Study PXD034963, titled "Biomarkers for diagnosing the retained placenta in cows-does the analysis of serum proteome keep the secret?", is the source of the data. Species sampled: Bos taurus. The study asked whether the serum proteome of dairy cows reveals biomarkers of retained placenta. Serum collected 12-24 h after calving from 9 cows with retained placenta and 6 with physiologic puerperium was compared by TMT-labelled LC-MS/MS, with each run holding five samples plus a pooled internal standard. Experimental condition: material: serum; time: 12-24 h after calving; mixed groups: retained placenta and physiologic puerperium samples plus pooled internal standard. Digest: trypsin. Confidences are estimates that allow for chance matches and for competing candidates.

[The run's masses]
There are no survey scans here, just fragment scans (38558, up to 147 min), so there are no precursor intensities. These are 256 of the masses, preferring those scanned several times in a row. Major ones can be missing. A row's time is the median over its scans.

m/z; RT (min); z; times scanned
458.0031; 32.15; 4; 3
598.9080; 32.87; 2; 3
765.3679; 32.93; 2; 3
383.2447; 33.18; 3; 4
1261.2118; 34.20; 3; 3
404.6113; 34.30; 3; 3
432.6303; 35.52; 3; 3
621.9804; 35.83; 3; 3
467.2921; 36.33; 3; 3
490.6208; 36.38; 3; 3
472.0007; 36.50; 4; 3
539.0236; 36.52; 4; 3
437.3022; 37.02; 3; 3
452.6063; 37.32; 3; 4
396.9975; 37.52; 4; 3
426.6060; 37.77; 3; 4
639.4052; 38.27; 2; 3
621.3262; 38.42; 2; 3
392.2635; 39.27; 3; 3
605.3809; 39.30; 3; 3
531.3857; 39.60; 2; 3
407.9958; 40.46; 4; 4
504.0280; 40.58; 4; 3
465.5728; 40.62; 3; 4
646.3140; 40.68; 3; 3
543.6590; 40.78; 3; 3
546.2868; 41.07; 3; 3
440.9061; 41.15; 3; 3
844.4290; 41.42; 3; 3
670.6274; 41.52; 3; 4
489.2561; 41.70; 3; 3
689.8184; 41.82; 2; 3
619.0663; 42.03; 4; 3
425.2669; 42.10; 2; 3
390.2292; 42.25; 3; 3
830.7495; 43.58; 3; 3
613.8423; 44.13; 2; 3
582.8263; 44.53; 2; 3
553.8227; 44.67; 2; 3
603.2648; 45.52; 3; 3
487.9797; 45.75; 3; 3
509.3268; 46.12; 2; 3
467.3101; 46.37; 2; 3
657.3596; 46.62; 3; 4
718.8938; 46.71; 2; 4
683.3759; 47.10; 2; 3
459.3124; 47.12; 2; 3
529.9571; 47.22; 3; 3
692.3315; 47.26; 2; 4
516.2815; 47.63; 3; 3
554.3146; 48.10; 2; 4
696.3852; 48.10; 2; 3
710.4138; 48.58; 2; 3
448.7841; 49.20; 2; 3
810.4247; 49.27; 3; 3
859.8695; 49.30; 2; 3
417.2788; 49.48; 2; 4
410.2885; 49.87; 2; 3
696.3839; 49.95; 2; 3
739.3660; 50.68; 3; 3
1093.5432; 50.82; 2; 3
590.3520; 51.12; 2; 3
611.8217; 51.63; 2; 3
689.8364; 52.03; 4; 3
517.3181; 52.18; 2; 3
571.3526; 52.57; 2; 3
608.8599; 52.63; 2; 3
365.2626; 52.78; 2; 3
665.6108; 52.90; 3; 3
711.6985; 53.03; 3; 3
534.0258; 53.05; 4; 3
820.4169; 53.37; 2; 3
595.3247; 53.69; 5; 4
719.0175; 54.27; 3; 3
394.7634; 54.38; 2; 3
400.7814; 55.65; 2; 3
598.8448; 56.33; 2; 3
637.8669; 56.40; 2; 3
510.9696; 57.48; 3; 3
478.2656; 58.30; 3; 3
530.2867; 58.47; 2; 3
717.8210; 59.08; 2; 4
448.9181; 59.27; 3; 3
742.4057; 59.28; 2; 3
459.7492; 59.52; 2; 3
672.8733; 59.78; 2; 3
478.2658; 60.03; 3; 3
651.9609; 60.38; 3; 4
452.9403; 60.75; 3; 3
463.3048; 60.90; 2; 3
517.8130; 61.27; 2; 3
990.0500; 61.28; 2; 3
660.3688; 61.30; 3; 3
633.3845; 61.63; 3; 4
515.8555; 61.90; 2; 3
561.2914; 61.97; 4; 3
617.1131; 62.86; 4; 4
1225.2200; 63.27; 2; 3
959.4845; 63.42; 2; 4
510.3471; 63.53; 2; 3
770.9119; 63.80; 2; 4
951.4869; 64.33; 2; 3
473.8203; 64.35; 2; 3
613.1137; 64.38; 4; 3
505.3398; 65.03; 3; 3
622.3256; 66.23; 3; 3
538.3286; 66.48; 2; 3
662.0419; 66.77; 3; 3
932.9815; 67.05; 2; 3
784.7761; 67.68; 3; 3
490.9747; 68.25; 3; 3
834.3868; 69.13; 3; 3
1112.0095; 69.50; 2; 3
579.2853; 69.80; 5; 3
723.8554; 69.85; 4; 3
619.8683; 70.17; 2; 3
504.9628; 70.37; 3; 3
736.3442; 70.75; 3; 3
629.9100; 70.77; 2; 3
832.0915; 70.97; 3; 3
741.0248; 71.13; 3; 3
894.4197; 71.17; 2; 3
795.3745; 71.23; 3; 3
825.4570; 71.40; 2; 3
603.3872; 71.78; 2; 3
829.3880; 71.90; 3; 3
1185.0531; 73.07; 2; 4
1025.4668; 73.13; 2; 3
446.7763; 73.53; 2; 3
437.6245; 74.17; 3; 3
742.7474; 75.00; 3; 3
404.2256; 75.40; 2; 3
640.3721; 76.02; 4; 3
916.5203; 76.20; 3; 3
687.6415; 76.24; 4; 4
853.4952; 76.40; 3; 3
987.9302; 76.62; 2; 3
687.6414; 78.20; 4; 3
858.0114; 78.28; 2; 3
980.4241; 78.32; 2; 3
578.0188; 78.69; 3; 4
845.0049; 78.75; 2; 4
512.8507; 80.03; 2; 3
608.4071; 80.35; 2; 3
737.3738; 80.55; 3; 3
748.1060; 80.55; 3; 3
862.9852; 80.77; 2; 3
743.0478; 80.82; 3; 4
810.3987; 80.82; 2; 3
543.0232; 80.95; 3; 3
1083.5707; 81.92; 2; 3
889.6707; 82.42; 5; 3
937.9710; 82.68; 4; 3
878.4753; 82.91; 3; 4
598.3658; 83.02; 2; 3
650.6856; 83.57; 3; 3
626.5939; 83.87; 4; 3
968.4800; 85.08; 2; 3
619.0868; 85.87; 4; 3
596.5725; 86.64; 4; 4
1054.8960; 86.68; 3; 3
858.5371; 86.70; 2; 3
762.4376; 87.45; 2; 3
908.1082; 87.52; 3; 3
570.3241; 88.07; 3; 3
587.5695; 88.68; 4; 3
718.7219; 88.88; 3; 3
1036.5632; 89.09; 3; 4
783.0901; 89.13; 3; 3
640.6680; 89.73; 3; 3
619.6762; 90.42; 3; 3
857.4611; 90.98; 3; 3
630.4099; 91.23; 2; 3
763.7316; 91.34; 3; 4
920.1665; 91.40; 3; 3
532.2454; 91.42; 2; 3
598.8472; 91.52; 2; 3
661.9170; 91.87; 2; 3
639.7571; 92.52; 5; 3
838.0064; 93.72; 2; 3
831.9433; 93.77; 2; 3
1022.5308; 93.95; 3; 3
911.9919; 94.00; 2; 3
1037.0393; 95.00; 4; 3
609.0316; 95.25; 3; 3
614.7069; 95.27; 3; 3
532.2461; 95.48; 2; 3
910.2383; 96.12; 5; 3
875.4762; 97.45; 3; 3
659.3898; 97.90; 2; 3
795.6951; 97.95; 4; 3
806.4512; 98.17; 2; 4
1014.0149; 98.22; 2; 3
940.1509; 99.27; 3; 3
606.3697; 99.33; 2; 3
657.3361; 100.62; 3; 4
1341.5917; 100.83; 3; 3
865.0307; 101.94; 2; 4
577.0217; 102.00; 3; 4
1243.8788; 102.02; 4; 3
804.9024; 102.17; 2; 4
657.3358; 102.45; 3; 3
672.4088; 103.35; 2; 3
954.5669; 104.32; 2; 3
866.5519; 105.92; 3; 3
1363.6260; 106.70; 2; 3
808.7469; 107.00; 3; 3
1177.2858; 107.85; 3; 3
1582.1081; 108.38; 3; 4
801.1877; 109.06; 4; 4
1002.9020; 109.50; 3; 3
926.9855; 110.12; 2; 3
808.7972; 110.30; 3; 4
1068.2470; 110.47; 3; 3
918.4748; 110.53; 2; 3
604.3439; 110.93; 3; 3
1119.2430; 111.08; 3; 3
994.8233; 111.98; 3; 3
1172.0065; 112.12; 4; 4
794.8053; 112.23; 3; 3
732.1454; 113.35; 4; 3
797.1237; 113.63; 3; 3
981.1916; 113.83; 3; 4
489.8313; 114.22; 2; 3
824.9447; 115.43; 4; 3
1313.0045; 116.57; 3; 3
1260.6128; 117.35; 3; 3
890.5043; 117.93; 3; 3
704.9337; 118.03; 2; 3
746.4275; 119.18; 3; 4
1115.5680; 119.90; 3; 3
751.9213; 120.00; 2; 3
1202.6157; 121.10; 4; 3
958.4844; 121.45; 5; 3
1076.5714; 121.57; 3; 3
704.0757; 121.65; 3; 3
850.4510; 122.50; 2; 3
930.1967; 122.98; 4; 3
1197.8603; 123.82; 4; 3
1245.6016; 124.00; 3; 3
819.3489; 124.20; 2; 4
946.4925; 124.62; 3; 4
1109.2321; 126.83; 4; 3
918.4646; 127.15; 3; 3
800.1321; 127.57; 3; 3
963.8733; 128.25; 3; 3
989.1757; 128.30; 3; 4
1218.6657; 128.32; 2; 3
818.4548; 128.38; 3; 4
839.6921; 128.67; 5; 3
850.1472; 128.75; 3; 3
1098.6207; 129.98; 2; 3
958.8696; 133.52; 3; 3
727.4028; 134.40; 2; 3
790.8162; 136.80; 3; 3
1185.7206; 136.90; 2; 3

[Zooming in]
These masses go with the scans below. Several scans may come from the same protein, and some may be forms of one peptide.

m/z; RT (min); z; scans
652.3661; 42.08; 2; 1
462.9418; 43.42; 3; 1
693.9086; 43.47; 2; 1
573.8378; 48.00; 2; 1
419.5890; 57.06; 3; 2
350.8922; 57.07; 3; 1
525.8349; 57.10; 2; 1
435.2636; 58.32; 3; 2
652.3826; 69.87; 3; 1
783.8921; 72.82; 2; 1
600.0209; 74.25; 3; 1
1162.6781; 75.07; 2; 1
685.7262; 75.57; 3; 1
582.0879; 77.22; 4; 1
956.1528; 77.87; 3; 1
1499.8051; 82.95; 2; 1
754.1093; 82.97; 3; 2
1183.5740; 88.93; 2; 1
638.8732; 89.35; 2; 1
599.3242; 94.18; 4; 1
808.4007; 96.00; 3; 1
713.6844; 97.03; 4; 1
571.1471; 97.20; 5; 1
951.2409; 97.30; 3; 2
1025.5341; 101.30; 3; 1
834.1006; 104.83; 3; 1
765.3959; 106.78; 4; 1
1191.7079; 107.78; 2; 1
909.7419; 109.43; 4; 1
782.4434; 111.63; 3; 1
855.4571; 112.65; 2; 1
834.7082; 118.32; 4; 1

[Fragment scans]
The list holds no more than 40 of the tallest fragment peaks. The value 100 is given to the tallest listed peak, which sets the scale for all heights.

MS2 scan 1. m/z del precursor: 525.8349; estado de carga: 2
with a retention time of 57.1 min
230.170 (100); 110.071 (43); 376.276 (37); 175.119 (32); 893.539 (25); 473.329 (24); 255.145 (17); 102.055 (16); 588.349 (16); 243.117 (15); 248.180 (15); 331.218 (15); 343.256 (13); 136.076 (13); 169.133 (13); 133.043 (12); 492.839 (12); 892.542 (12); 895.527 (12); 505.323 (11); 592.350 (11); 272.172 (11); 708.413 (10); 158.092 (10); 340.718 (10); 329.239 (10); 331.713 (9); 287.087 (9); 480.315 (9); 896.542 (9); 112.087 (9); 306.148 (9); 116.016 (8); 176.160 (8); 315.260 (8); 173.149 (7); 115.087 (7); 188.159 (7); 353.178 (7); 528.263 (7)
Possible peptides:
- [TMT6plex]-LHLSVPR, high, 98%
Source protein: Complement C3 (C3, Q2UVX4)
Ions assigned:
Imm-H	110.07
Imm-R-NH3	112.09
y1-NH3	158.09
y1	175.12
whole tag	230.17
y2-NH3	255.15
y2	272.17
a1	315.26
b4-H2O++	331.71
b4++	340.72
b1	343.26
b2	480.32
y6	708.41

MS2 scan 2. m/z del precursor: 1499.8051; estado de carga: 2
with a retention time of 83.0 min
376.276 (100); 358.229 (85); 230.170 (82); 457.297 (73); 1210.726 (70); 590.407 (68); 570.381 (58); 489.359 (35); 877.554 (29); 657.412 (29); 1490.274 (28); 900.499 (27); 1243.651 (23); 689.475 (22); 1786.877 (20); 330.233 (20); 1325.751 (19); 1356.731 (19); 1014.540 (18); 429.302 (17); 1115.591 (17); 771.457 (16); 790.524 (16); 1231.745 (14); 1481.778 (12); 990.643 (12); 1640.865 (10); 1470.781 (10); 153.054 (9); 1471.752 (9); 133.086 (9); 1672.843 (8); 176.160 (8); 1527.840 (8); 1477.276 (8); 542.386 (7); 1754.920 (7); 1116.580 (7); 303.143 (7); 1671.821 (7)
Possible peptides:
- [TMT6plex]-QVLSNENTQLNSNN[Deamidated]GYLSTVTIK[TMT6plex] selected as M+2, fairly high, 90%
Source protein: Complement C3 (C3, Q2UVX4)
Ions assigned:
whole tag	230.17
a1	330.23
b1	358.23
y1	376.28
a2	429.30
b2	457.30
y2	489.36
a3	542.39
b3	570.38
y3	590.41
b4	657.41
y4	689.48
b5	771.46
y5	790.52
y6	877.55
b6	900.50
y7	990.64
b7	1014.54
b8	1115.59
y9	1210.73
b9	1243.65
y10	1325.75
b10	1356.73
b11	1470.78
parent-NH3++	1490.27
y13	1640.87
b14	1786.88

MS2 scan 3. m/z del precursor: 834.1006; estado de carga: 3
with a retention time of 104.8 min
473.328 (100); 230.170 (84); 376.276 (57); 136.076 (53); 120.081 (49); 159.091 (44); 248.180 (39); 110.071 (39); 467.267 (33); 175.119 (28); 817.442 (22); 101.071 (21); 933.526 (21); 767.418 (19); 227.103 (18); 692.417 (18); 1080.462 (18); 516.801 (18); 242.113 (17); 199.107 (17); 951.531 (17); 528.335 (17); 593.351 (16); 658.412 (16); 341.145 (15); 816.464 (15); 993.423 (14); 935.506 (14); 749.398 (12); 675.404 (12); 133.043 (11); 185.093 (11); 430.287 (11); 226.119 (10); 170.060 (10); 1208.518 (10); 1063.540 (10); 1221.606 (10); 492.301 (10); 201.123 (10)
Possible peptides:
- [TMT6plex]-SIYVSATVILQSGSDM[Oxidation]VEAER, fairly high, 90%
Source protein: Complement C3 (C3, Q2UVX4)
Ions assigned:
Imm-Q	101.07
Imm-Y	136.08
y1	175.12
whole tag	230.17
b2	430.29
b3	593.35
b4	692.42
b7-H2O	933.53
b7	951.53

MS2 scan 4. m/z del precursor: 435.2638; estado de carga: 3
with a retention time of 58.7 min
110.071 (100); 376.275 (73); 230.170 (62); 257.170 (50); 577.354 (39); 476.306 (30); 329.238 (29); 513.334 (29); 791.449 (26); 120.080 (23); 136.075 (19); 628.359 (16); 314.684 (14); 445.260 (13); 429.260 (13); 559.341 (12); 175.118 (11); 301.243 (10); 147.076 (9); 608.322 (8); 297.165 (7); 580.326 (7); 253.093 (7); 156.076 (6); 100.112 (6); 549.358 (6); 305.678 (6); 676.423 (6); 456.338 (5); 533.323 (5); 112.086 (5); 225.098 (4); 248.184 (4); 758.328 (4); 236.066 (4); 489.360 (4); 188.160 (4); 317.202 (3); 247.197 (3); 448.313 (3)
Possible peptides:
- [TMT6plex]-VFTVDHK[TMT6plex], high, 99%
Source protein: Complement C3 (C3, Q2UVX4)
Ions assigned:
Imm-H	110.07
Imm-F	120.08
int(DH-CO)	225.10
whole tag	230.17
int(DH)	253.09
y2++	257.17
a1	301.24
y3-H2O++	305.68
y3++	314.68
b1	329.24
y1	376.28
parent-H2O+++	429.26
a2	448.31
b2	476.31
y2	513.33
a3	549.36
b3-H2O	559.34
b3	577.35
y3	628.36
b4	676.42
b5	791.45

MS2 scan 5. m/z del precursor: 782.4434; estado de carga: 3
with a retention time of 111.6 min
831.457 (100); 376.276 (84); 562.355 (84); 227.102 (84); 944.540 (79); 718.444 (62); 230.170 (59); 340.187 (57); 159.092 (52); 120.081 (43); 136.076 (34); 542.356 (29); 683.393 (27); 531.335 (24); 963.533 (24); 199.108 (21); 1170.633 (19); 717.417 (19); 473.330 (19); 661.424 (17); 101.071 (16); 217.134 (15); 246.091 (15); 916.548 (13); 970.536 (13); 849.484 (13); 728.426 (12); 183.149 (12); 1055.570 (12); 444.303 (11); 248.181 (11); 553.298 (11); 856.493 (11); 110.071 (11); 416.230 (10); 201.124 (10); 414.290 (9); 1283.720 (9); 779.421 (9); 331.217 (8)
Possible peptides:
- [TMT6plex]-TLSWNIPELVNMGVWK[TMT6plex], high, 99%
Source protein: Complement C3 (C3, Q2UVX4)
Ions assigned:
Imm-W	159.09
int(PE-CO)	199.11
int(LS)	201.12
int(PE)	227.10
whole tag	230.17
int(NM)	246.09
b1	331.22
int(IPE)	340.19
y1	376.28
b2	444.30
b3	531.34
int(PELVN)	553.30
y2	562.36
y3	661.42
b4	717.42
y4	718.44
b5	831.46
y5	849.48
a6	916.55
b6	944.54
y6	963.53
b8	1170.63
b9	1283.72

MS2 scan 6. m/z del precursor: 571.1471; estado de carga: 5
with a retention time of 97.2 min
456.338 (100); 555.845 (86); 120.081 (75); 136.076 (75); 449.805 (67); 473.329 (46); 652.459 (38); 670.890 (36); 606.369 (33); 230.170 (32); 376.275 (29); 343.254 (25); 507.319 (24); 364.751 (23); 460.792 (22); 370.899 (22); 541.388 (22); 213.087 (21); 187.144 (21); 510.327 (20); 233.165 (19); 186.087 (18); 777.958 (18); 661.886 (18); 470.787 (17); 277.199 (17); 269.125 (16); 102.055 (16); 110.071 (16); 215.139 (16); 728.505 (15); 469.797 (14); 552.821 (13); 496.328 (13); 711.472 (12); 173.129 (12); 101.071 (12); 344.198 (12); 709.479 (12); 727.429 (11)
Possible peptides:
- [TMT6plex]-LLPVGQTVFITIETPDGIPVK[TMT6plex]R, high, 99%
Source protein: Complement C3 (C3, Q2UVX4)
Ions assigned:
Imm-Q	101.07
Imm-E	102.06
Imm-F	120.08
int(GQ)	186.09
int(IT-CO)	187.14
int(PD)	213.09
int(IT)	215.14
whole tag	230.17
b1	343.25
y4++	364.75
y8+++	370.90
y6++	449.81
b2	456.34
y7++	507.32
y8++	555.85
y9++	606.37
b4	652.46
y10-H2O++	661.89
y10++	670.89
b5	709.48
y4-NH3	711.47
y11++	727.43
y12++	777.96

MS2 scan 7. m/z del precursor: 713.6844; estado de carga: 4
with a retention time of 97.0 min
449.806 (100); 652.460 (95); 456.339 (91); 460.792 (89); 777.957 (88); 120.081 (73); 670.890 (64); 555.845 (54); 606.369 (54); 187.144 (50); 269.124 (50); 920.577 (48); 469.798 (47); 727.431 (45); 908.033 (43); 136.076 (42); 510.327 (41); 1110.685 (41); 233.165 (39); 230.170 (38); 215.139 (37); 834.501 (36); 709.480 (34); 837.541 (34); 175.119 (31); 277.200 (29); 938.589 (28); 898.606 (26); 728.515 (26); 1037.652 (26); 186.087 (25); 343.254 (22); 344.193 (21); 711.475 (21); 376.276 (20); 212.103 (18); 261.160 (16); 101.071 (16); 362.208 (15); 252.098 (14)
Same neutral mass as scan 6, in a different charge state and at about the same time. The peaks in common include that scan's b4, b5, y6++, y8++, y9++, y10++, y11++ and y12++.
Possible peptides:
- [TMT6plex]-LLPVGQTVFITIETPDGIPVK[TMT6plex]R, high, 99%
Source protein: Complement C3 (C3, Q2UVX4)
Ions assigned:
Imm-Q	101.07
Imm-F	120.08
y1	175.12
int(GQ)	186.09
int(IT-CO)	187.14
int(IT)	215.14
whole tag	230.17
int(FI-CO)	233.17
int(FI)	261.16
b1	343.25
int(FIT)	362.21
y6++	449.81
b2	456.34
y8++	555.85
y9++	606.37
b4	652.46
y10++	670.89
b5	709.48
y4-NH3	711.48
y11++	727.43
y12++	777.96
y13++	834.50
b6	837.54
y6	898.61
y14++	908.03
b7-H2O	920.58
b7	938.59
b8	1037.65
y8	1110.69

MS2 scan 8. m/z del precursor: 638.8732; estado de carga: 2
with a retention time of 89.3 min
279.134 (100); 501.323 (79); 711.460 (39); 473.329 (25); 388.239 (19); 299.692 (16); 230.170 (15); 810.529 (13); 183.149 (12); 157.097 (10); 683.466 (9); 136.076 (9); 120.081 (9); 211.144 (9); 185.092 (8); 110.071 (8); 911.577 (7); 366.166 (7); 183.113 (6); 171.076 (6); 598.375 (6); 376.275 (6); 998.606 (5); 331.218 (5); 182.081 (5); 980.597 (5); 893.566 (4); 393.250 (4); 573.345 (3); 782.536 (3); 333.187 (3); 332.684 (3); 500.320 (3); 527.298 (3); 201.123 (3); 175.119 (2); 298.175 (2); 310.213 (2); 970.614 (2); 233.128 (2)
Possible peptides:
- [TMT6plex]-TGIPIVTSPY, high, 99%
Source protein: Complement C3 (C3, Q2UVX4)
Ions assigned:
Imm-Y	136.08
int(SP-CO)	157.10
y1	182.08
int(VT-H2O)	183.11
int(IP-CO)	183.15
int(SP)	185.09
int(VT)	201.12
int(IP)	211.14
whole tag	230.17
y2	279.13
int(PIV)	310.21
b1	331.22
y3	366.17
b2	388.24
a3	473.33
b3	501.32
b4	598.38
a5	683.47
b5	711.46
a6	782.54
b6	810.53
b7-H2O	893.57
b7	911.58
a8	970.61
b8-H2O	980.60
b8	998.61

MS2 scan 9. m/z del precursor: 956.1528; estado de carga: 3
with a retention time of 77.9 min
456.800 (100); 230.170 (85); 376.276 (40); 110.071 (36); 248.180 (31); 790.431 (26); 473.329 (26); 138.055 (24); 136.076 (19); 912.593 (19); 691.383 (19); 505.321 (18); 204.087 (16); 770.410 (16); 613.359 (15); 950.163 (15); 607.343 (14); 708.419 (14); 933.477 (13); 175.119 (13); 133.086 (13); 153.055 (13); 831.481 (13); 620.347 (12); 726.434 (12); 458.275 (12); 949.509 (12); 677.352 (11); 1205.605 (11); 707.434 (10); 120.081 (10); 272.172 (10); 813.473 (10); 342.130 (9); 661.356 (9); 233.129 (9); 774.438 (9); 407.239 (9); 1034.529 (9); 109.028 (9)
Possible peptides:
- [TMT6plex]-TM[Oxidation]QALPYNTQGNSNNYLHLSVPR selected as M+3, medium, 80%
- something else, very low, 20%
Source protein: Complement C3 (C3, Q2UVX4), if the peptide is right
Ions assigned:
Imm-H	110.07
Imm-Y	136.08
y1	175.12
whole tag	230.17
y2	272.17
y4	458.28
b4	677.35
y6-NH3	691.38
y6	708.42
b5-CH4SO	726.43
b5	790.43

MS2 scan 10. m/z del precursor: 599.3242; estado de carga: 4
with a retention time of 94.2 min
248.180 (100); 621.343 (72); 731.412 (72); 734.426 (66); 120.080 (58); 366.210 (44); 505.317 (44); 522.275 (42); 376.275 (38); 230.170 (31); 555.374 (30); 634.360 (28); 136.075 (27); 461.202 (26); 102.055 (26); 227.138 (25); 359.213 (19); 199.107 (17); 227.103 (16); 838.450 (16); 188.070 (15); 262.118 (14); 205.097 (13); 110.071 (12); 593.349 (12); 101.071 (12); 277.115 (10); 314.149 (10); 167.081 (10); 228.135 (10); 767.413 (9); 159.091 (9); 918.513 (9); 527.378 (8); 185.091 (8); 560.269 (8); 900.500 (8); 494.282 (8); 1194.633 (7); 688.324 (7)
Possible peptides:
- [TMT6plex]-EYVLPSFEVQLEPEEK[TMT6plex], high, 99%
Source protein: Complement C3 (C3, Q2UVX4)
Ions assigned:
Imm-Q	101.07
Imm-E	102.06
Imm-F	120.08
Imm-Y	136.08
int(PS-H2O)	167.08
int(PS)	185.09
int(EP-CO)	199.11
int(EP)	227.10
int(VQ)	228.14
whole tag	230.17
int(FE)	277.12
b1	359.21
y4++	366.21
y1	376.28
int(PSFE)	461.20
a2	494.28
y2	505.32
b2	522.28
int(PSFEV)	560.27
a3	593.35
b3	621.34
y3	634.36
int(PSFEVQ)	688.32
y4	731.41
b4	734.43
b6-H2O	900.50
b6	918.51

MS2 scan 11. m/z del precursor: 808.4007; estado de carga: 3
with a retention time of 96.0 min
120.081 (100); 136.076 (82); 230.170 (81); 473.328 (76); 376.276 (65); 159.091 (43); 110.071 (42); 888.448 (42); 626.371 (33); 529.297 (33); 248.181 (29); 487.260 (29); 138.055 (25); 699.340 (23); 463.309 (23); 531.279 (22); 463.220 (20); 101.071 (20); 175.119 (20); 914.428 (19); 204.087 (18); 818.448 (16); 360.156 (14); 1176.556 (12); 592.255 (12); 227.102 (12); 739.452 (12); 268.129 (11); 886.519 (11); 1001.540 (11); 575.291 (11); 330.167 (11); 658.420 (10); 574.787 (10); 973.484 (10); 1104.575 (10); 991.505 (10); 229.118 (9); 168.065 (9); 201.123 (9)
Possible peptides:
- [TMT6plex]-PAMPFDLM[Oxidation]VYVTNPDGSPAR, fairly high, 90%
Source protein: Complement C3 (C3, Q2UVX4)
Ions assigned:
Imm-F	120.08
Imm-Y	136.08
y1	175.12
whole tag	230.17
int(PFD)	360.16
y5	487.26
b3	529.30
y7	699.34
b6	888.45
y9	914.43
b7	1001.54
y11	1176.56

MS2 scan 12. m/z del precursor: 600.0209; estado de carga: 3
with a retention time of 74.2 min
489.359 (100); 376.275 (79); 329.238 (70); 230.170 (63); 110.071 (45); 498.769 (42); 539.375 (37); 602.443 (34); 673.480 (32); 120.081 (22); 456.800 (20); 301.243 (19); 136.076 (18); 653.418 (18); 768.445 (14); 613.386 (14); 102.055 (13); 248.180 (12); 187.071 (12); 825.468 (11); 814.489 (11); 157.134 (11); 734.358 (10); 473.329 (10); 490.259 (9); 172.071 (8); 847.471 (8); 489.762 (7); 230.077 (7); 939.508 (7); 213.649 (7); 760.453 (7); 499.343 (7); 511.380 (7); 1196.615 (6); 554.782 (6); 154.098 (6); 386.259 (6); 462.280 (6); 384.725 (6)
Possible peptides:
- [TMT6plex]-VPINDGNGEAILK[TMT6plex], high, 99%
Source protein: Complement C3 (C3, Q2UVX4)
Ions assigned:
Imm-E	102.06
int(GN)	172.07
int(GE)	187.07
int(ND)	230.08
whole tag	230.17
a1	301.24
b1	329.24
y1	376.28
y2	489.36
a3	511.38
b3	539.38
y3	602.44
b4	653.42
y4	673.48
b5	768.45
b6	825.47
b7	939.51
b10	1196.62

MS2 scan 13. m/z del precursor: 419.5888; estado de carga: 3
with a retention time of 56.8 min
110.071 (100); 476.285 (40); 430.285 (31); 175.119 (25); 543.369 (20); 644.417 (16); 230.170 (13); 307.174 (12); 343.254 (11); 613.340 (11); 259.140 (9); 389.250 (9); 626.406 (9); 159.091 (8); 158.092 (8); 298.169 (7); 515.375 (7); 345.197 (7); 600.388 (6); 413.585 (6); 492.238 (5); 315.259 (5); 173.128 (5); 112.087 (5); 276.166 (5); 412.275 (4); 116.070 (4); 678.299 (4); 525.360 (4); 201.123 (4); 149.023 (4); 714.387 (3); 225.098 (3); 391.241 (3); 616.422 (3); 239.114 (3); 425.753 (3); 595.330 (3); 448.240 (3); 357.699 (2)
Possible peptides:
- [TMT6plex]-ISLTHSLTR, high, 99%
Source protein: Complement C3 (C3, Q2UVX4)
Ions assigned:
Imm-H	110.07
Imm-R-NH3	112.09
y1-NH3	158.09
int(SL-CO)	173.13
y1	175.12
int(SL)	201.12
int(HS)	225.10
whole tag	230.17
int(TH)	239.11
y2-NH3	259.14
y2	276.17
y5-H2O++	298.17
y5++	307.17
a1	315.26
b1	343.25
y6++	357.70
y3	389.25
b5++	391.24
b2-H2O	412.28
parent-H2O+++	413.59
b6-H2O++	425.75
b2	430.29
y4	476.29
a3	515.38
b3-H2O	525.36
b3	543.37
y5-H2O	595.33
y5	613.34
a4	616.42
b4-H2O	626.41
b4	644.42
y6	714.39

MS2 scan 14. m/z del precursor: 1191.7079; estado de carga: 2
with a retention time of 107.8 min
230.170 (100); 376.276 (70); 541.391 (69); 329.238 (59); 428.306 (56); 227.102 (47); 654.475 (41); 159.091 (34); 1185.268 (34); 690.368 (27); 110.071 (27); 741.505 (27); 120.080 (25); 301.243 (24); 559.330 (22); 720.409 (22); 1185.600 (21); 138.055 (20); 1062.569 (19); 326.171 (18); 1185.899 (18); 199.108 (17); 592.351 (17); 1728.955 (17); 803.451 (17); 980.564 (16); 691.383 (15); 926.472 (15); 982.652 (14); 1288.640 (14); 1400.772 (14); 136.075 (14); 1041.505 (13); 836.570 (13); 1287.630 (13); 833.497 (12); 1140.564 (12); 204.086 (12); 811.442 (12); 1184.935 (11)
Possible peptides:
- [TMT6plex]-VVLISLQSGYLFIQTDK[TMT6plex], high, 99%
Source protein: Complement C3 (C3, Q2UVX4)
Ions assigned:
Imm-F	120.08
Imm-Y	136.08
whole tag	230.17
a1	301.24
b1	329.24
y1	376.28
b2	428.31
b3	541.39
y3	592.35
b4	654.48
y4	720.41
b5	741.51
y5	833.50
y6	980.56
b7	982.65
y10	1400.77
y13	1728.96

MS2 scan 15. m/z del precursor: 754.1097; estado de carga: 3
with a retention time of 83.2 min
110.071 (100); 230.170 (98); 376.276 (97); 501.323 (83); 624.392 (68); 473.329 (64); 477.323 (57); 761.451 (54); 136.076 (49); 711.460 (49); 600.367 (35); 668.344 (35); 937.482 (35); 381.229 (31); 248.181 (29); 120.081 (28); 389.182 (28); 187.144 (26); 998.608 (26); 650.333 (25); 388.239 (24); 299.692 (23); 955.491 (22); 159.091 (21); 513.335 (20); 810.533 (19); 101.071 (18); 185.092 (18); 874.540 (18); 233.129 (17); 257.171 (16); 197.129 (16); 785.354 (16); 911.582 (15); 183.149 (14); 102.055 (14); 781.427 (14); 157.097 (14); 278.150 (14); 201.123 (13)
Compared with scan 8, this peptide measures about 983.58 Da heavier. The peaks in common include scan 8's b2, b3, b5, b6, b7 and b8.
Possible peptides:
- [TMT6plex]-TGIPIVTSPYQIHFTK[TMT6plex], high, 99%
Source protein: Complement C3 (C3, Q2UVX4)
Ions assigned:
Imm-Q	101.07
Imm-H	110.07
Imm-F	120.08
Imm-Y	136.08
int(SP-CO)	157.10
int(SP)	185.09
int(VT)	201.12
whole tag	230.17
y1	376.28
y4++	381.23
b2	388.24
int(PYQ)	389.18
a3	473.33
y2	477.32
b3	501.32
y3	624.39
b5	711.46
y4	761.45
b6	810.53
y5	874.54
b7	911.58
b8	998.61

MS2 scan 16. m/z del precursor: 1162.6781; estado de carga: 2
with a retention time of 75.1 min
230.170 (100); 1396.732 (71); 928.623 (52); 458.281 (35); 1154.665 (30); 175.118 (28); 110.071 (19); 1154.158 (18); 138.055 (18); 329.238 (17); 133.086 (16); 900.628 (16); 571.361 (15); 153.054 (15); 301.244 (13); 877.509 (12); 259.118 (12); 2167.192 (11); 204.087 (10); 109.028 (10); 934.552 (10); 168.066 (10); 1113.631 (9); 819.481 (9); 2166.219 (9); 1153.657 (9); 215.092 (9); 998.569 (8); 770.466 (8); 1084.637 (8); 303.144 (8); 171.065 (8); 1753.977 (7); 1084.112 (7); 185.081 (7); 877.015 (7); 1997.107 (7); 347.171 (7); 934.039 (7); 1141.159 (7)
Possible peptides:
- [TMT6plex]-VELK[TMT6plex]PGETLNVNFHLR, high, 99%
Source protein: Complement C3 (C3, Q2UVX4)
Ions assigned:
Imm-H	110.07
y1	175.12
whole tag	230.17
a1	301.24
b1	329.24
b2	458.28
b3	571.36
b10++	770.47
b12++	877.02
y13++	877.51
a4	900.63
b4	928.62
y14++	934.04
y15++	998.57
y9	1113.63
parent-H2O++	1153.66
parent-NH3++	1154.16
parent-NH3++ isotope	1154.67
y12	1396.73
y13	1753.98

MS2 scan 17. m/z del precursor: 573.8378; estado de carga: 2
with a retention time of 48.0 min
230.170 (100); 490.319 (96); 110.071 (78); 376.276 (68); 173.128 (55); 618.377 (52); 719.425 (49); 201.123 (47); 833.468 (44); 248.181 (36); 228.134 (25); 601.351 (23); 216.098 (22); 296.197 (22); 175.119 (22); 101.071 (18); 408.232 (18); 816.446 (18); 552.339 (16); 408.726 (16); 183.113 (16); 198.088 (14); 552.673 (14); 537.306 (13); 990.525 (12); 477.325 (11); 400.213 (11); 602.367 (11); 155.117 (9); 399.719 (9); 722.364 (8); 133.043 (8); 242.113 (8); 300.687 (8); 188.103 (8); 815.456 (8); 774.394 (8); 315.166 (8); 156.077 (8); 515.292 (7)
Possible peptides:
- LSINTQNK[TMT6plex], high, 99%
Source protein: Complement C3 (C3, Q2UVX4)
Ions assigned:
Imm-Q	101.07
a2	173.13
b2-H2O	183.11
int(NT-CO)	188.10
int(NT-H2O)	198.09
b2	201.12
int(NT)	216.10
int(IN)	228.13
whole tag	230.17
b3-H2O	296.20
int(SIN)	315.17
y1	376.28
y5-H2O++	408.23
y5-NH3++	408.73
y2	490.32
y3-NH3	601.35
y3	618.38
y4	719.43
y5-H2O	815.46
y5-NH3	816.45
y5	833.47

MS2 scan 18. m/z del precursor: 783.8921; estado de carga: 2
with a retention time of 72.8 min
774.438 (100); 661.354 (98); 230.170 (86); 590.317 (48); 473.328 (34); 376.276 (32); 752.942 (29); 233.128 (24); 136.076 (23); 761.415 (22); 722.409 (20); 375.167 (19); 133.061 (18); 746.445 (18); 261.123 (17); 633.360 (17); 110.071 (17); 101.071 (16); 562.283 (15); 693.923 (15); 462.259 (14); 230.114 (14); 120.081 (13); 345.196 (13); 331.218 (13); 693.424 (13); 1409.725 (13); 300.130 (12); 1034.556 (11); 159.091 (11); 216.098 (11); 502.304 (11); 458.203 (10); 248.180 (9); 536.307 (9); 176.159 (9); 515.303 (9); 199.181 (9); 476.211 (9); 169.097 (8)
Possible peptides:
- [TMT6plex]-TMQALPYNTQGN, high, 99%
Source protein: Complement C3 (C3, Q2UVX4)
Ions assigned:
Imm-Q	101.07
y1	133.06
Imm-Y	136.08
whole tag	230.17
y3-H2O	300.13
b1	331.22
int(PYN)	375.17
b2	462.26
int(PYNT)	476.21
b3	590.32
a4	633.36
b4	661.35
a5	746.45
b5	774.44
b7	1034.56

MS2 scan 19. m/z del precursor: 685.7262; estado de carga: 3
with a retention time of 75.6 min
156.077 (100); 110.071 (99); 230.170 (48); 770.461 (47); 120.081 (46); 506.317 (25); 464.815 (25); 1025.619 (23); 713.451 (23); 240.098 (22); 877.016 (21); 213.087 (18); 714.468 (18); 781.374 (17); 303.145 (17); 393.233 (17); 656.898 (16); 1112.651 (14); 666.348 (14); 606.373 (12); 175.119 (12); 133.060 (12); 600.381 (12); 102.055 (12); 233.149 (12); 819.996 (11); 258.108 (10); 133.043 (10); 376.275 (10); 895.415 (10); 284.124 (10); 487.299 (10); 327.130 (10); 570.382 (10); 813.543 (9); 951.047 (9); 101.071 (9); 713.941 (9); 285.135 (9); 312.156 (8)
Possible peptides:
- [TMT6plex]-VELK[TMT6plex]PGETLNVNFH, high, 99%
Source protein: Complement C3 (C3, Q2UVX4)
Ions assigned:
Imm-E	102.06
Imm-H	110.07
Imm-F	120.08
y1	156.08
whole tag	230.17
int(PGE)	284.12
y2-H2O	285.14
y2	303.15
b4++	464.82
b7++	606.37
b8++	656.90
b10++	770.46
b11++	820.00
b12++	877.02

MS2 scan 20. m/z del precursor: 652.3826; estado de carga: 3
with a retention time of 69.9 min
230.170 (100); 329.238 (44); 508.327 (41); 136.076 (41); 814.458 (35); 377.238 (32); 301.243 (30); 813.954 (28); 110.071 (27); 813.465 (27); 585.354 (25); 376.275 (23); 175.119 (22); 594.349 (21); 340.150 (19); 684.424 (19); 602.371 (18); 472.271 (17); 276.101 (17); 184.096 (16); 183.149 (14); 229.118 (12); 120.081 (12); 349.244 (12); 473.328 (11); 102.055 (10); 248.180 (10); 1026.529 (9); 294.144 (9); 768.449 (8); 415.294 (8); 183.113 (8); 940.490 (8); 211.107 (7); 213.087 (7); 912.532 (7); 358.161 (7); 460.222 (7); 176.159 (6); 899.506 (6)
Possible peptides:
- [TMT6plex]-VPINDGN[Deamidated]GEAILK[TMT6plex]R, low, 60%
- something else, low, 40%
Source protein: Complement C3 (C3, Q2UVX4), if the peptide is right
Ions assigned:
Imm-E	102.06
y1	175.12
whole tag	230.17
a1	301.24
b1	329.24
y5++	415.29
y7++	508.33
y9++	594.35
b5	768.45
y13++	813.95
y13++ isotope	814.46
b7	940.49

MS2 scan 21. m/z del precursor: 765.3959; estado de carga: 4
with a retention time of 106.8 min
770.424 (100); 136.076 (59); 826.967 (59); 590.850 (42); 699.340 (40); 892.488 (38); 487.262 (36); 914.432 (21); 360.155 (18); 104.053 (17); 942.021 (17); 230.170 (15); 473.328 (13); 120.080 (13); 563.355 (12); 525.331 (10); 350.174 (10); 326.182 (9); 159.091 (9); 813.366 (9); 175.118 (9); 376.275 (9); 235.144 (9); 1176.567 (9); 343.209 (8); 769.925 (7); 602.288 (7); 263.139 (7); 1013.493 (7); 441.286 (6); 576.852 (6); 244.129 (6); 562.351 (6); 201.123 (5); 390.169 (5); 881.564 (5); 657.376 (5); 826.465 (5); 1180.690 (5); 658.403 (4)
Against scan 11, this peptide measures about 635.37 Da heavier. Recurring here: that scan's y1, y5, y7, y9 and y11.
Possible peptides:
- [TMT6plex]-FFK[TMT6plex]PAMPFDLMVYVTNPDGSPAR, fairly high, 90%
Source protein: Complement C3 (C3, Q2UVX4)
Ions assigned:
Imm-M	104.05
Imm-F	120.08
Imm-Y	136.08
y1	175.12
int(VT)	201.12
whole tag	230.17
int(VY-CO)	235.14
int(VY)	263.14
y3-NH3	326.18
y3	343.21
y7++	350.17
int(PFD)	360.16
b3++	441.29
y5	487.26
b5++	525.33
b6++	590.85
y6	602.29
y7	699.34
b9++	770.42
b10++	826.97
b3	881.56
b11++	892.49
y9	914.43
b12++	942.02
y10	1013.49
y11	1176.57
b6	1180.69

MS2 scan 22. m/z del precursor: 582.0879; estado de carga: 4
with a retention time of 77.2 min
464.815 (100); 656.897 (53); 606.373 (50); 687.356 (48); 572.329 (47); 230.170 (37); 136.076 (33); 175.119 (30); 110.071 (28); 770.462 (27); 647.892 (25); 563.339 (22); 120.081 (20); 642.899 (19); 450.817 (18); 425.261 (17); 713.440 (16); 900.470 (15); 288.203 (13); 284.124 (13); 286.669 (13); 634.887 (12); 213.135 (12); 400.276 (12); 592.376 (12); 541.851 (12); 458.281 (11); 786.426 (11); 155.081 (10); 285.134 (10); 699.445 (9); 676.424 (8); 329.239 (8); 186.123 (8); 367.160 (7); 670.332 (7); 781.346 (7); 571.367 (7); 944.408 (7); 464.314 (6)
Relative to scan 16, the neutral mass is about 0.98 Da heavier. Recurring here: scan 16's b1, b2, b3, b10++ and y1.
Possible peptides:
- [TMT6plex]-VELK[TMT6plex]PGETLNVN[Deamidated]FHLR, high, 99%
Source protein: Complement C3 (C3, Q2UVX4)
Ions assigned:
Imm-H	110.07
Imm-F	120.08
int(PG)	155.08
y1	175.12
y3++	213.14
whole tag	230.17
int(PGE)	284.12
int(FH)	285.13
y4++	286.67
y2	288.20
b1	329.24
y3	425.26
b2	458.28
b4++	464.82
b6++	541.85
b3	571.37
y4	572.33
b7++	606.37
b8-H2O++	647.89
b8++	656.90
y5-NH3	670.33
y5	687.36
b9++	713.44
b10++	770.46
y6	786.43
y7	900.47

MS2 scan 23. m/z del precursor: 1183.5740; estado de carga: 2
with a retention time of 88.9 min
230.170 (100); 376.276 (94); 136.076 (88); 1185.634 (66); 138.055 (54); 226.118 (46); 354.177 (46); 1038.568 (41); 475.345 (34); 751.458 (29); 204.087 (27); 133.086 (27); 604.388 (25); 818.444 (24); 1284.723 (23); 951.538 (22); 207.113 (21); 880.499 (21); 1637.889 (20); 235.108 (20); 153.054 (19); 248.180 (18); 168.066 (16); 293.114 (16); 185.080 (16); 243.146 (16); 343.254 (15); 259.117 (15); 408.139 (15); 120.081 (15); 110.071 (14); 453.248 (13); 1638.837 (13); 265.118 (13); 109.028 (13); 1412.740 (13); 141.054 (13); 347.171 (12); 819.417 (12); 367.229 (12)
Possible peptides:
- AYYEDSPQQVFSAEFEVK[TMT6plex], high, 99%
Source protein: Complement C3 (C3, Q2UVX4)
Ions assigned:
Imm-F	120.08
Imm-Y	136.08
a2	207.11
int(PQ)	226.12
whole tag	230.17
b2	235.11
int(YE-CO)	265.12
int(YE)	293.11
int(PQQ)	354.18
y1	376.28
int(YED)	408.14
int(PQQV)	453.25
y2	475.35
y3	604.39
y4	751.46
y5	880.50
y6	951.54
y7	1038.57
y8	1185.63
y12	1637.89

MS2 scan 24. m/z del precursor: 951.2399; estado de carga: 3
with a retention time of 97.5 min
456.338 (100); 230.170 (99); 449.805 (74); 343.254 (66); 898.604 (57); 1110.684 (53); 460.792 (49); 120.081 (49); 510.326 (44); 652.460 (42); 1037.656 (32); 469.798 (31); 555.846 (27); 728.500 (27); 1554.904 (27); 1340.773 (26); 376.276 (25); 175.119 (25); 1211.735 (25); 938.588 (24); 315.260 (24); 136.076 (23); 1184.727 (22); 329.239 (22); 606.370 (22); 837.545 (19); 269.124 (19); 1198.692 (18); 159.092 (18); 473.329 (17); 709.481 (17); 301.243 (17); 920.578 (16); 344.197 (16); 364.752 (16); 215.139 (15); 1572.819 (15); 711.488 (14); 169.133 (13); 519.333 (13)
The same neutral mass as scan 6, in a different charge state and at about the same time. Shared peaks include scan 6's b1, b2, b4, b5, y4++, y6++, y8++ and y9++.
Possible peptides:
- [TMT6plex]-LLPVGQTVFITIETPDGIPVK[TMT6plex]R, high, 99%
Source protein: Complement C3 (C3, Q2UVX4)
Ions assigned:
Imm-F	120.08
y1	175.12
int(IT)	215.14
whole tag	230.17
a1	315.26
b1	343.25
y4++	364.75
y6++	449.81
b2	456.34
y8++	555.85
y9++	606.37
b4	652.46
b5	709.48
y4	728.50
b6	837.55
y6	898.60
b7-H2O	920.58
b7	938.59
b8	1037.66
y8	1110.68
b9	1184.73
y20++	1198.69
y9	1211.74
y10	1340.77
y12	1554.90

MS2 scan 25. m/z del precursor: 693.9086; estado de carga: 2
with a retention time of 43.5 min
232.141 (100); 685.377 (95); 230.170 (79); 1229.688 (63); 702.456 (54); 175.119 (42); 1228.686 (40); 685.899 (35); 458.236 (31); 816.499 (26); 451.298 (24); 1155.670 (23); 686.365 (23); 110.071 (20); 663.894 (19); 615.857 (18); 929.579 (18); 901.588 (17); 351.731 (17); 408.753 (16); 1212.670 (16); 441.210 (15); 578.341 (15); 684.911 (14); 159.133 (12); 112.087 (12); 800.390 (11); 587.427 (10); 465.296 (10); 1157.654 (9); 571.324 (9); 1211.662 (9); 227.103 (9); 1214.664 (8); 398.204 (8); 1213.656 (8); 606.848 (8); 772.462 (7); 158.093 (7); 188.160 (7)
Possible peptides:
- [TMT6plex]-K[TMT6plex]DNIPEGR, high, 99%
Source protein: Complement C3 (C3, Q2UVX4)
Ions assigned:
Imm-R-NH3	112.09
y1-NH3	158.09
y1	175.12
int(PE)	227.10
whole tag	230.17
y2	232.14
y4-NH3	441.21
y4	458.24
b4++	465.30
y5	571.32
b6++	578.34
b1	587.43
b7++	606.85
b2	702.46
y7	800.39
b3	816.50
a4	901.59
b4	929.58
b6	1155.67

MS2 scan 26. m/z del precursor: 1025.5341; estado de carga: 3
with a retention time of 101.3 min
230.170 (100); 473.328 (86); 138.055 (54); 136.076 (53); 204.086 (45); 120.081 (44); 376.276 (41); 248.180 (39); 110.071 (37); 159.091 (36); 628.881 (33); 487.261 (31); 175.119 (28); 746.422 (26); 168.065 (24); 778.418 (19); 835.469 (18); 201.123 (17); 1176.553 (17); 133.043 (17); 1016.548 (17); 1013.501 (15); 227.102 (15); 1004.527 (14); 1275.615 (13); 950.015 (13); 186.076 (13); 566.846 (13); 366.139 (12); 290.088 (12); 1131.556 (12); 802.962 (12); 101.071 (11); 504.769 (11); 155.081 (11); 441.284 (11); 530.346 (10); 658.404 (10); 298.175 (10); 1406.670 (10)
Against scan 21, this peptide measures about 16.03 Da heavier. Shared peaks include scan 21's b3++, y1, y5, y10 and y11. Moved by the same mass, divided by the ion's charge: scan 21's b12++ to 950.02.
Possible peptides:
- [TMT6plex]-FFK[TMT6plex]PAM[Oxidation]PFDLMVYVTNPDGSPAR, fairly high, 90%
Source protein: Complement C3 (C3, Q2UVX4)
Ions assigned:
Imm-F	120.08
Imm-Y	136.08
y1	175.12
whole tag	230.17
b3++	441.28
y5	487.26
b9++	778.42
b12++	950.02
y10	1013.50
y11	1176.55
y12	1275.62
y13	1406.67

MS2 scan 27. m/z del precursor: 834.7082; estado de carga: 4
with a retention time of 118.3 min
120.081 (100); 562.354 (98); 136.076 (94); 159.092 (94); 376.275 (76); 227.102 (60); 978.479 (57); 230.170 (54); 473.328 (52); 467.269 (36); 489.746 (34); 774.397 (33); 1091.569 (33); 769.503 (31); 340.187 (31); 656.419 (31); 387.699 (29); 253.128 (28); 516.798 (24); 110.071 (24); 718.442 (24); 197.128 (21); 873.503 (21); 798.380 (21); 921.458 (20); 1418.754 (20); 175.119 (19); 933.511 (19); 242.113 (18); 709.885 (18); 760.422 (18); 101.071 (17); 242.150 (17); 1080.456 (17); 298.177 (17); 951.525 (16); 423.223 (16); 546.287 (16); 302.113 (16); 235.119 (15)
Relative to scan 5, the neutral mass is about 990.50 Da heavier. Shared peaks include that scan's y1, y2 and y4.
Possible peptides:
- [TMT6plex]-SSQNQFGILTLSWNIPELVNM[Oxidation]GVWK[TMT6plex], fairly high, 90%
Source protein: Complement C3 (C3, Q2UVX4)
Ions assigned:
Imm-Q	101.07
Imm-F	120.08
Imm-W	159.09
whole tag	230.17
int(IPE)	340.19
y1	376.28
y2	562.35
y4	718.44
b5	774.40
b6	921.46
b7	978.48
b8	1091.57

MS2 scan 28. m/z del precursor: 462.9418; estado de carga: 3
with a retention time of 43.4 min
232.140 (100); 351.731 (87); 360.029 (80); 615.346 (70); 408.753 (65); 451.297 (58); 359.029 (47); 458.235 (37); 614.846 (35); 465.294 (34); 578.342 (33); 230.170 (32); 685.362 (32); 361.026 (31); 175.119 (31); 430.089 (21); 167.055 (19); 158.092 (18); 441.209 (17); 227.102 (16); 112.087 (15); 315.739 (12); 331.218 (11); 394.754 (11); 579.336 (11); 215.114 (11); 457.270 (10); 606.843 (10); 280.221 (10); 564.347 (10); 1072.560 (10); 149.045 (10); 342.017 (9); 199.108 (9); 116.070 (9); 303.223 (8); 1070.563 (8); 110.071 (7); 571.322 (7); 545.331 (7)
Same neutral mass as scan 25, in a different charge state and at about the same time. Shared peaks include scan 25's b4++, b6++, y1, y2, y4 and y5.
Possible peptides:
- [TMT6plex]-K[TMT6plex]DNIPEGR, high, 99%
Source protein: Complement C3 (C3, Q2UVX4)
Ions assigned:
Imm-R-NH3	112.09
y1-NH3	158.09
y1	175.12
int(PE-CO)	199.11
y2-NH3	215.11
int(PE)	227.10
whole tag	230.17
y2	232.14
b2++	351.73
b3++	408.75
y4-NH3	441.21
parent-NH3+++	457.27
y4	458.24
b4++	465.29
y5	571.32
b6++	578.34
y6	685.36

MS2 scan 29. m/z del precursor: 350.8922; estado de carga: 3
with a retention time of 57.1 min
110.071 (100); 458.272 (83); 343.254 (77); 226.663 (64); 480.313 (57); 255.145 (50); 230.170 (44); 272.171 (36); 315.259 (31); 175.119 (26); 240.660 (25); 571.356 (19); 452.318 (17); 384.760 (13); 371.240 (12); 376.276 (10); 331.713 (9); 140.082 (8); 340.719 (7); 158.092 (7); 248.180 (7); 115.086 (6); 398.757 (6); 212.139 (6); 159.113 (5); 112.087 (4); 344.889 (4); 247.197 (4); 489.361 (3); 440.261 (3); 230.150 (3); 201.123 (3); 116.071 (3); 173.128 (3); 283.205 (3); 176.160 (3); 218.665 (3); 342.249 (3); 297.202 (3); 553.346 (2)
Same neutral mass as scan 1, in a different charge state and at about the same time. The peaks in common include scan 1's b1, b2, b4++, y1 and y2.
Possible peptides:
- [TMT6plex]-LHLSVPR, high, 99%
Source protein: Complement C3 (C3, Q2UVX4)
Ions assigned:
Imm-H	110.07
Imm-R-NH3	112.09
y1-NH3	158.09
int(LS-CO)	173.13
y1	175.12
int(LS)	201.12
whole tag	230.17
b2++	240.66
y2-NH3	255.15
y2	272.17
b3++	297.20
a1	315.26
b4-H2O++	331.71
b4++	340.72
b1	343.25
parent-H2O+++	344.89
y3	371.24
y4-H2O	440.26
a2	452.32
y4	458.27
b2	480.31
y5-H2O	553.35
y5	571.36

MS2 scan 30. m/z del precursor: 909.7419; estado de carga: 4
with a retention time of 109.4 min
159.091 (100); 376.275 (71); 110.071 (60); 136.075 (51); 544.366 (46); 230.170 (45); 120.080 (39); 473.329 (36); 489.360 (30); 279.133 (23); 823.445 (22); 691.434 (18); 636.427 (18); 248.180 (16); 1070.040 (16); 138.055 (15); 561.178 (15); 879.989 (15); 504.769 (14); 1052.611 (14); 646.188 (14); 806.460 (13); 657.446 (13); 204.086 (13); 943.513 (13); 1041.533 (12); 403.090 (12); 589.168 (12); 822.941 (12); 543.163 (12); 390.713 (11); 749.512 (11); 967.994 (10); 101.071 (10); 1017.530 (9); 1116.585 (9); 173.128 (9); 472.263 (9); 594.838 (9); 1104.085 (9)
Possible peptides:
- [TMT6plex]-LESEETVVLEAHGGQGTIQVSVTVHDFPAK[TMT6plex], fairly high, 90%
Source protein: Complement C3 (C3, Q2UVX4)
Ions assigned:
Imm-Q	101.07
Imm-H	110.07
Imm-F	120.08
whole tag	230.17
y1	376.28
y6++	472.26
y3	544.37
y4	691.43
y5	806.46
y6	943.51
b7	1017.53
y19++	1104.09

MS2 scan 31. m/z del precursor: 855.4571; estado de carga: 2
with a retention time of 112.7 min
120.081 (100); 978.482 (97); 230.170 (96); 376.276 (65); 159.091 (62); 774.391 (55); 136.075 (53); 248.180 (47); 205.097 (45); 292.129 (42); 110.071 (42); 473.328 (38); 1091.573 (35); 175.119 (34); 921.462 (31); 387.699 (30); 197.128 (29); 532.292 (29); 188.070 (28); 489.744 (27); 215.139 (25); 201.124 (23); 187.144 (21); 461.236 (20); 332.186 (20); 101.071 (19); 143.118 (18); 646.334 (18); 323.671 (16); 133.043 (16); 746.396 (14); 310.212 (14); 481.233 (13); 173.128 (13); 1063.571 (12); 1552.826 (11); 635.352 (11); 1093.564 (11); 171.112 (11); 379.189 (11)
Compared with scan 27, this peptide measures about 1625.90 Da lighter. Recurring here: that scan's b5, b6, b7 and b8.
Possible peptides:
- [TMT6plex]-SSQNQFGILTLSW, high, 99%
Source protein: Complement C3 (C3, Q2UVX4)
Ions assigned:
Imm-Q	101.07
Imm-F	120.08
Imm-W	159.09
y1	205.10
whole tag	230.17
y2	292.13
b3	532.29
b4	646.33
a5	746.40
b5	774.39
b6	921.46
b7	978.48
a8	1063.57
b8	1091.57

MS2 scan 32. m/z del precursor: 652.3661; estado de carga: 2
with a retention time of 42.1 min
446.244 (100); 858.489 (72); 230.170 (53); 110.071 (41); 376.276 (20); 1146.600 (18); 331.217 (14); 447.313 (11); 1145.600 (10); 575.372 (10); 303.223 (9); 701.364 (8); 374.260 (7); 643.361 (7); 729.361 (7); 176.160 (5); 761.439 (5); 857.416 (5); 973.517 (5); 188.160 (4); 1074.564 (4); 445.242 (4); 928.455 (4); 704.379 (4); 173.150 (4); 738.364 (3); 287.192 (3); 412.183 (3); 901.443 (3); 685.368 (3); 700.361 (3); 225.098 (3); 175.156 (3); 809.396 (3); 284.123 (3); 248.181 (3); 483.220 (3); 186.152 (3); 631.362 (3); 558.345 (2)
Possible peptides:
- [TMT6plex]-TDPGEQAK[TMT6plex], high, 99%
Source protein: Complement C3 (C3, Q2UVX4)
Ions assigned:
whole tag	230.17
int(PGE)	284.12
a1	303.22
b1	331.22
y1	376.28
int(PGEQ)	412.18
b2	446.24
y2	447.31
int(PGEQA)	483.22
y3-NH3	558.35
y3	575.37
parent-H2O++	643.36
a5	701.36
b5	729.36
y5	761.44
b6	857.42
y6	858.49
b7	928.46
y7	973.52

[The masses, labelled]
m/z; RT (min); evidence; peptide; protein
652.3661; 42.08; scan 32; [TMT6plex]-TDPGEQAK[TMT6plex]; C3
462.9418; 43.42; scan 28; [TMT6plex]-K[TMT6plex]DNIPEGR; C3
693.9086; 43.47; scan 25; [TMT6plex]-K[TMT6plex]DNIPEGR; C3
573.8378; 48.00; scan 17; LSINTQNK[TMT6plex]; C3
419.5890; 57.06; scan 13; [TMT6plex]-ISLTHSLTR; C3
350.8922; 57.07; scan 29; [TMT6plex]-LHLSVPR; C3
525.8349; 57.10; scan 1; [TMT6plex]-LHLSVPR; C3
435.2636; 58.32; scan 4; [TMT6plex]-VFTVDHK[TMT6plex]; C3
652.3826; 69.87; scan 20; [TMT6plex]-VPINDGN[Deamidated]GEAILK[TMT6plex]R (uncertain); C3, if the peptide is right
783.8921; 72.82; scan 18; [TMT6plex]-TMQALPYNTQGN; C3
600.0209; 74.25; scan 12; [TMT6plex]-VPINDGNGEAILK[TMT6plex]; C3
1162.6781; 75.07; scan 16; [TMT6plex]-VELK[TMT6plex]PGETLNVNFHLR; C3
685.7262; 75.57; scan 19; [TMT6plex]-VELK[TMT6plex]PGETLNVNFH; C3
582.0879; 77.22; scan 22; [TMT6plex]-VELK[TMT6plex]PGETLNVN[Deamidated]FHLR; C3
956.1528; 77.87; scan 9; [TMT6plex]-TM[Oxidation]QALPYNTQGNSNNYLHLSVPR selected as M+3 (uncertain); C3, if the peptide is right
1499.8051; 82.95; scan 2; [TMT6plex]-QVLSNENTQLNSNN[Deamidated]GYLSTVTIK[TMT6plex] selected as M+2; C3
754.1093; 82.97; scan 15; [TMT6plex]-TGIPIVTSPYQIHFTK[TMT6plex]; C3
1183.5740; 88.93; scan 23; AYYEDSPQQVFSAEFEVK[TMT6plex]; C3
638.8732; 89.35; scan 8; [TMT6plex]-TGIPIVTSPY; C3
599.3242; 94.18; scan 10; [TMT6plex]-EYVLPSFEVQLEPEEK[TMT6plex]; C3
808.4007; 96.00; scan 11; [TMT6plex]-PAMPFDLM[Oxidation]VYVTNPDGSPAR; C3
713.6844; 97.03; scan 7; [TMT6plex]-LLPVGQTVFITIETPDGIPVK[TMT6plex]R; C3
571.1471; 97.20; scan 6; [TMT6plex]-LLPVGQTVFITIETPDGIPVK[TMT6plex]R; C3
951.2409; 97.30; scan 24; [TMT6plex]-LLPVGQTVFITIETPDGIPVK[TMT6plex]R; C3
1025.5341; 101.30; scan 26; [TMT6plex]-FFK[TMT6plex]PAM[Oxidation]PFDLMVYVTNPDGSPAR; C3
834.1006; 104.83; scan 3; [TMT6plex]-SIYVSATVILQSGSDM[Oxidation]VEAER; C3
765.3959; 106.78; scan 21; [TMT6plex]-FFK[TMT6plex]PAMPFDLMVYVTNPDGSPAR; C3
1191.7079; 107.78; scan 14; [TMT6plex]-VVLISLQSGYLFIQTDK[TMT6plex]; C3
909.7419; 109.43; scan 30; [TMT6plex]-LESEETVVLEAHGGQGTIQVSVTVHDFPAK[TMT6plex]; C3
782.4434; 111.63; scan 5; [TMT6plex]-TLSWNIPELVNMGVWK[TMT6plex]; C3
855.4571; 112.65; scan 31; [TMT6plex]-SSQNQFGILTLSW; C3
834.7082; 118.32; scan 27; [TMT6plex]-SSQNQFGILTLSWNIPELVNM[Oxidation]GVWK[TMT6plex]; C3

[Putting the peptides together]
- Scans 1, 2, 3, 4, 5, 6, 7, 8, 10, 11, 12, 13, 14, 15, 16, 17, 18, 19, 21, 22, 23, 24, 25, 26, 27, 28, 29, 30, 31 and 32: 24 peptides of Complement C3 (C3, Q2UVX4). These scans cover residues 36-65, 67-89, 119-135, 148-176, 180-204, 207-240, 281-302, 322-358, 362-384, 407-414, 426-433, 438-449 and 454-484 of its 1661 residues. Scans 9 and 20 may belong here too.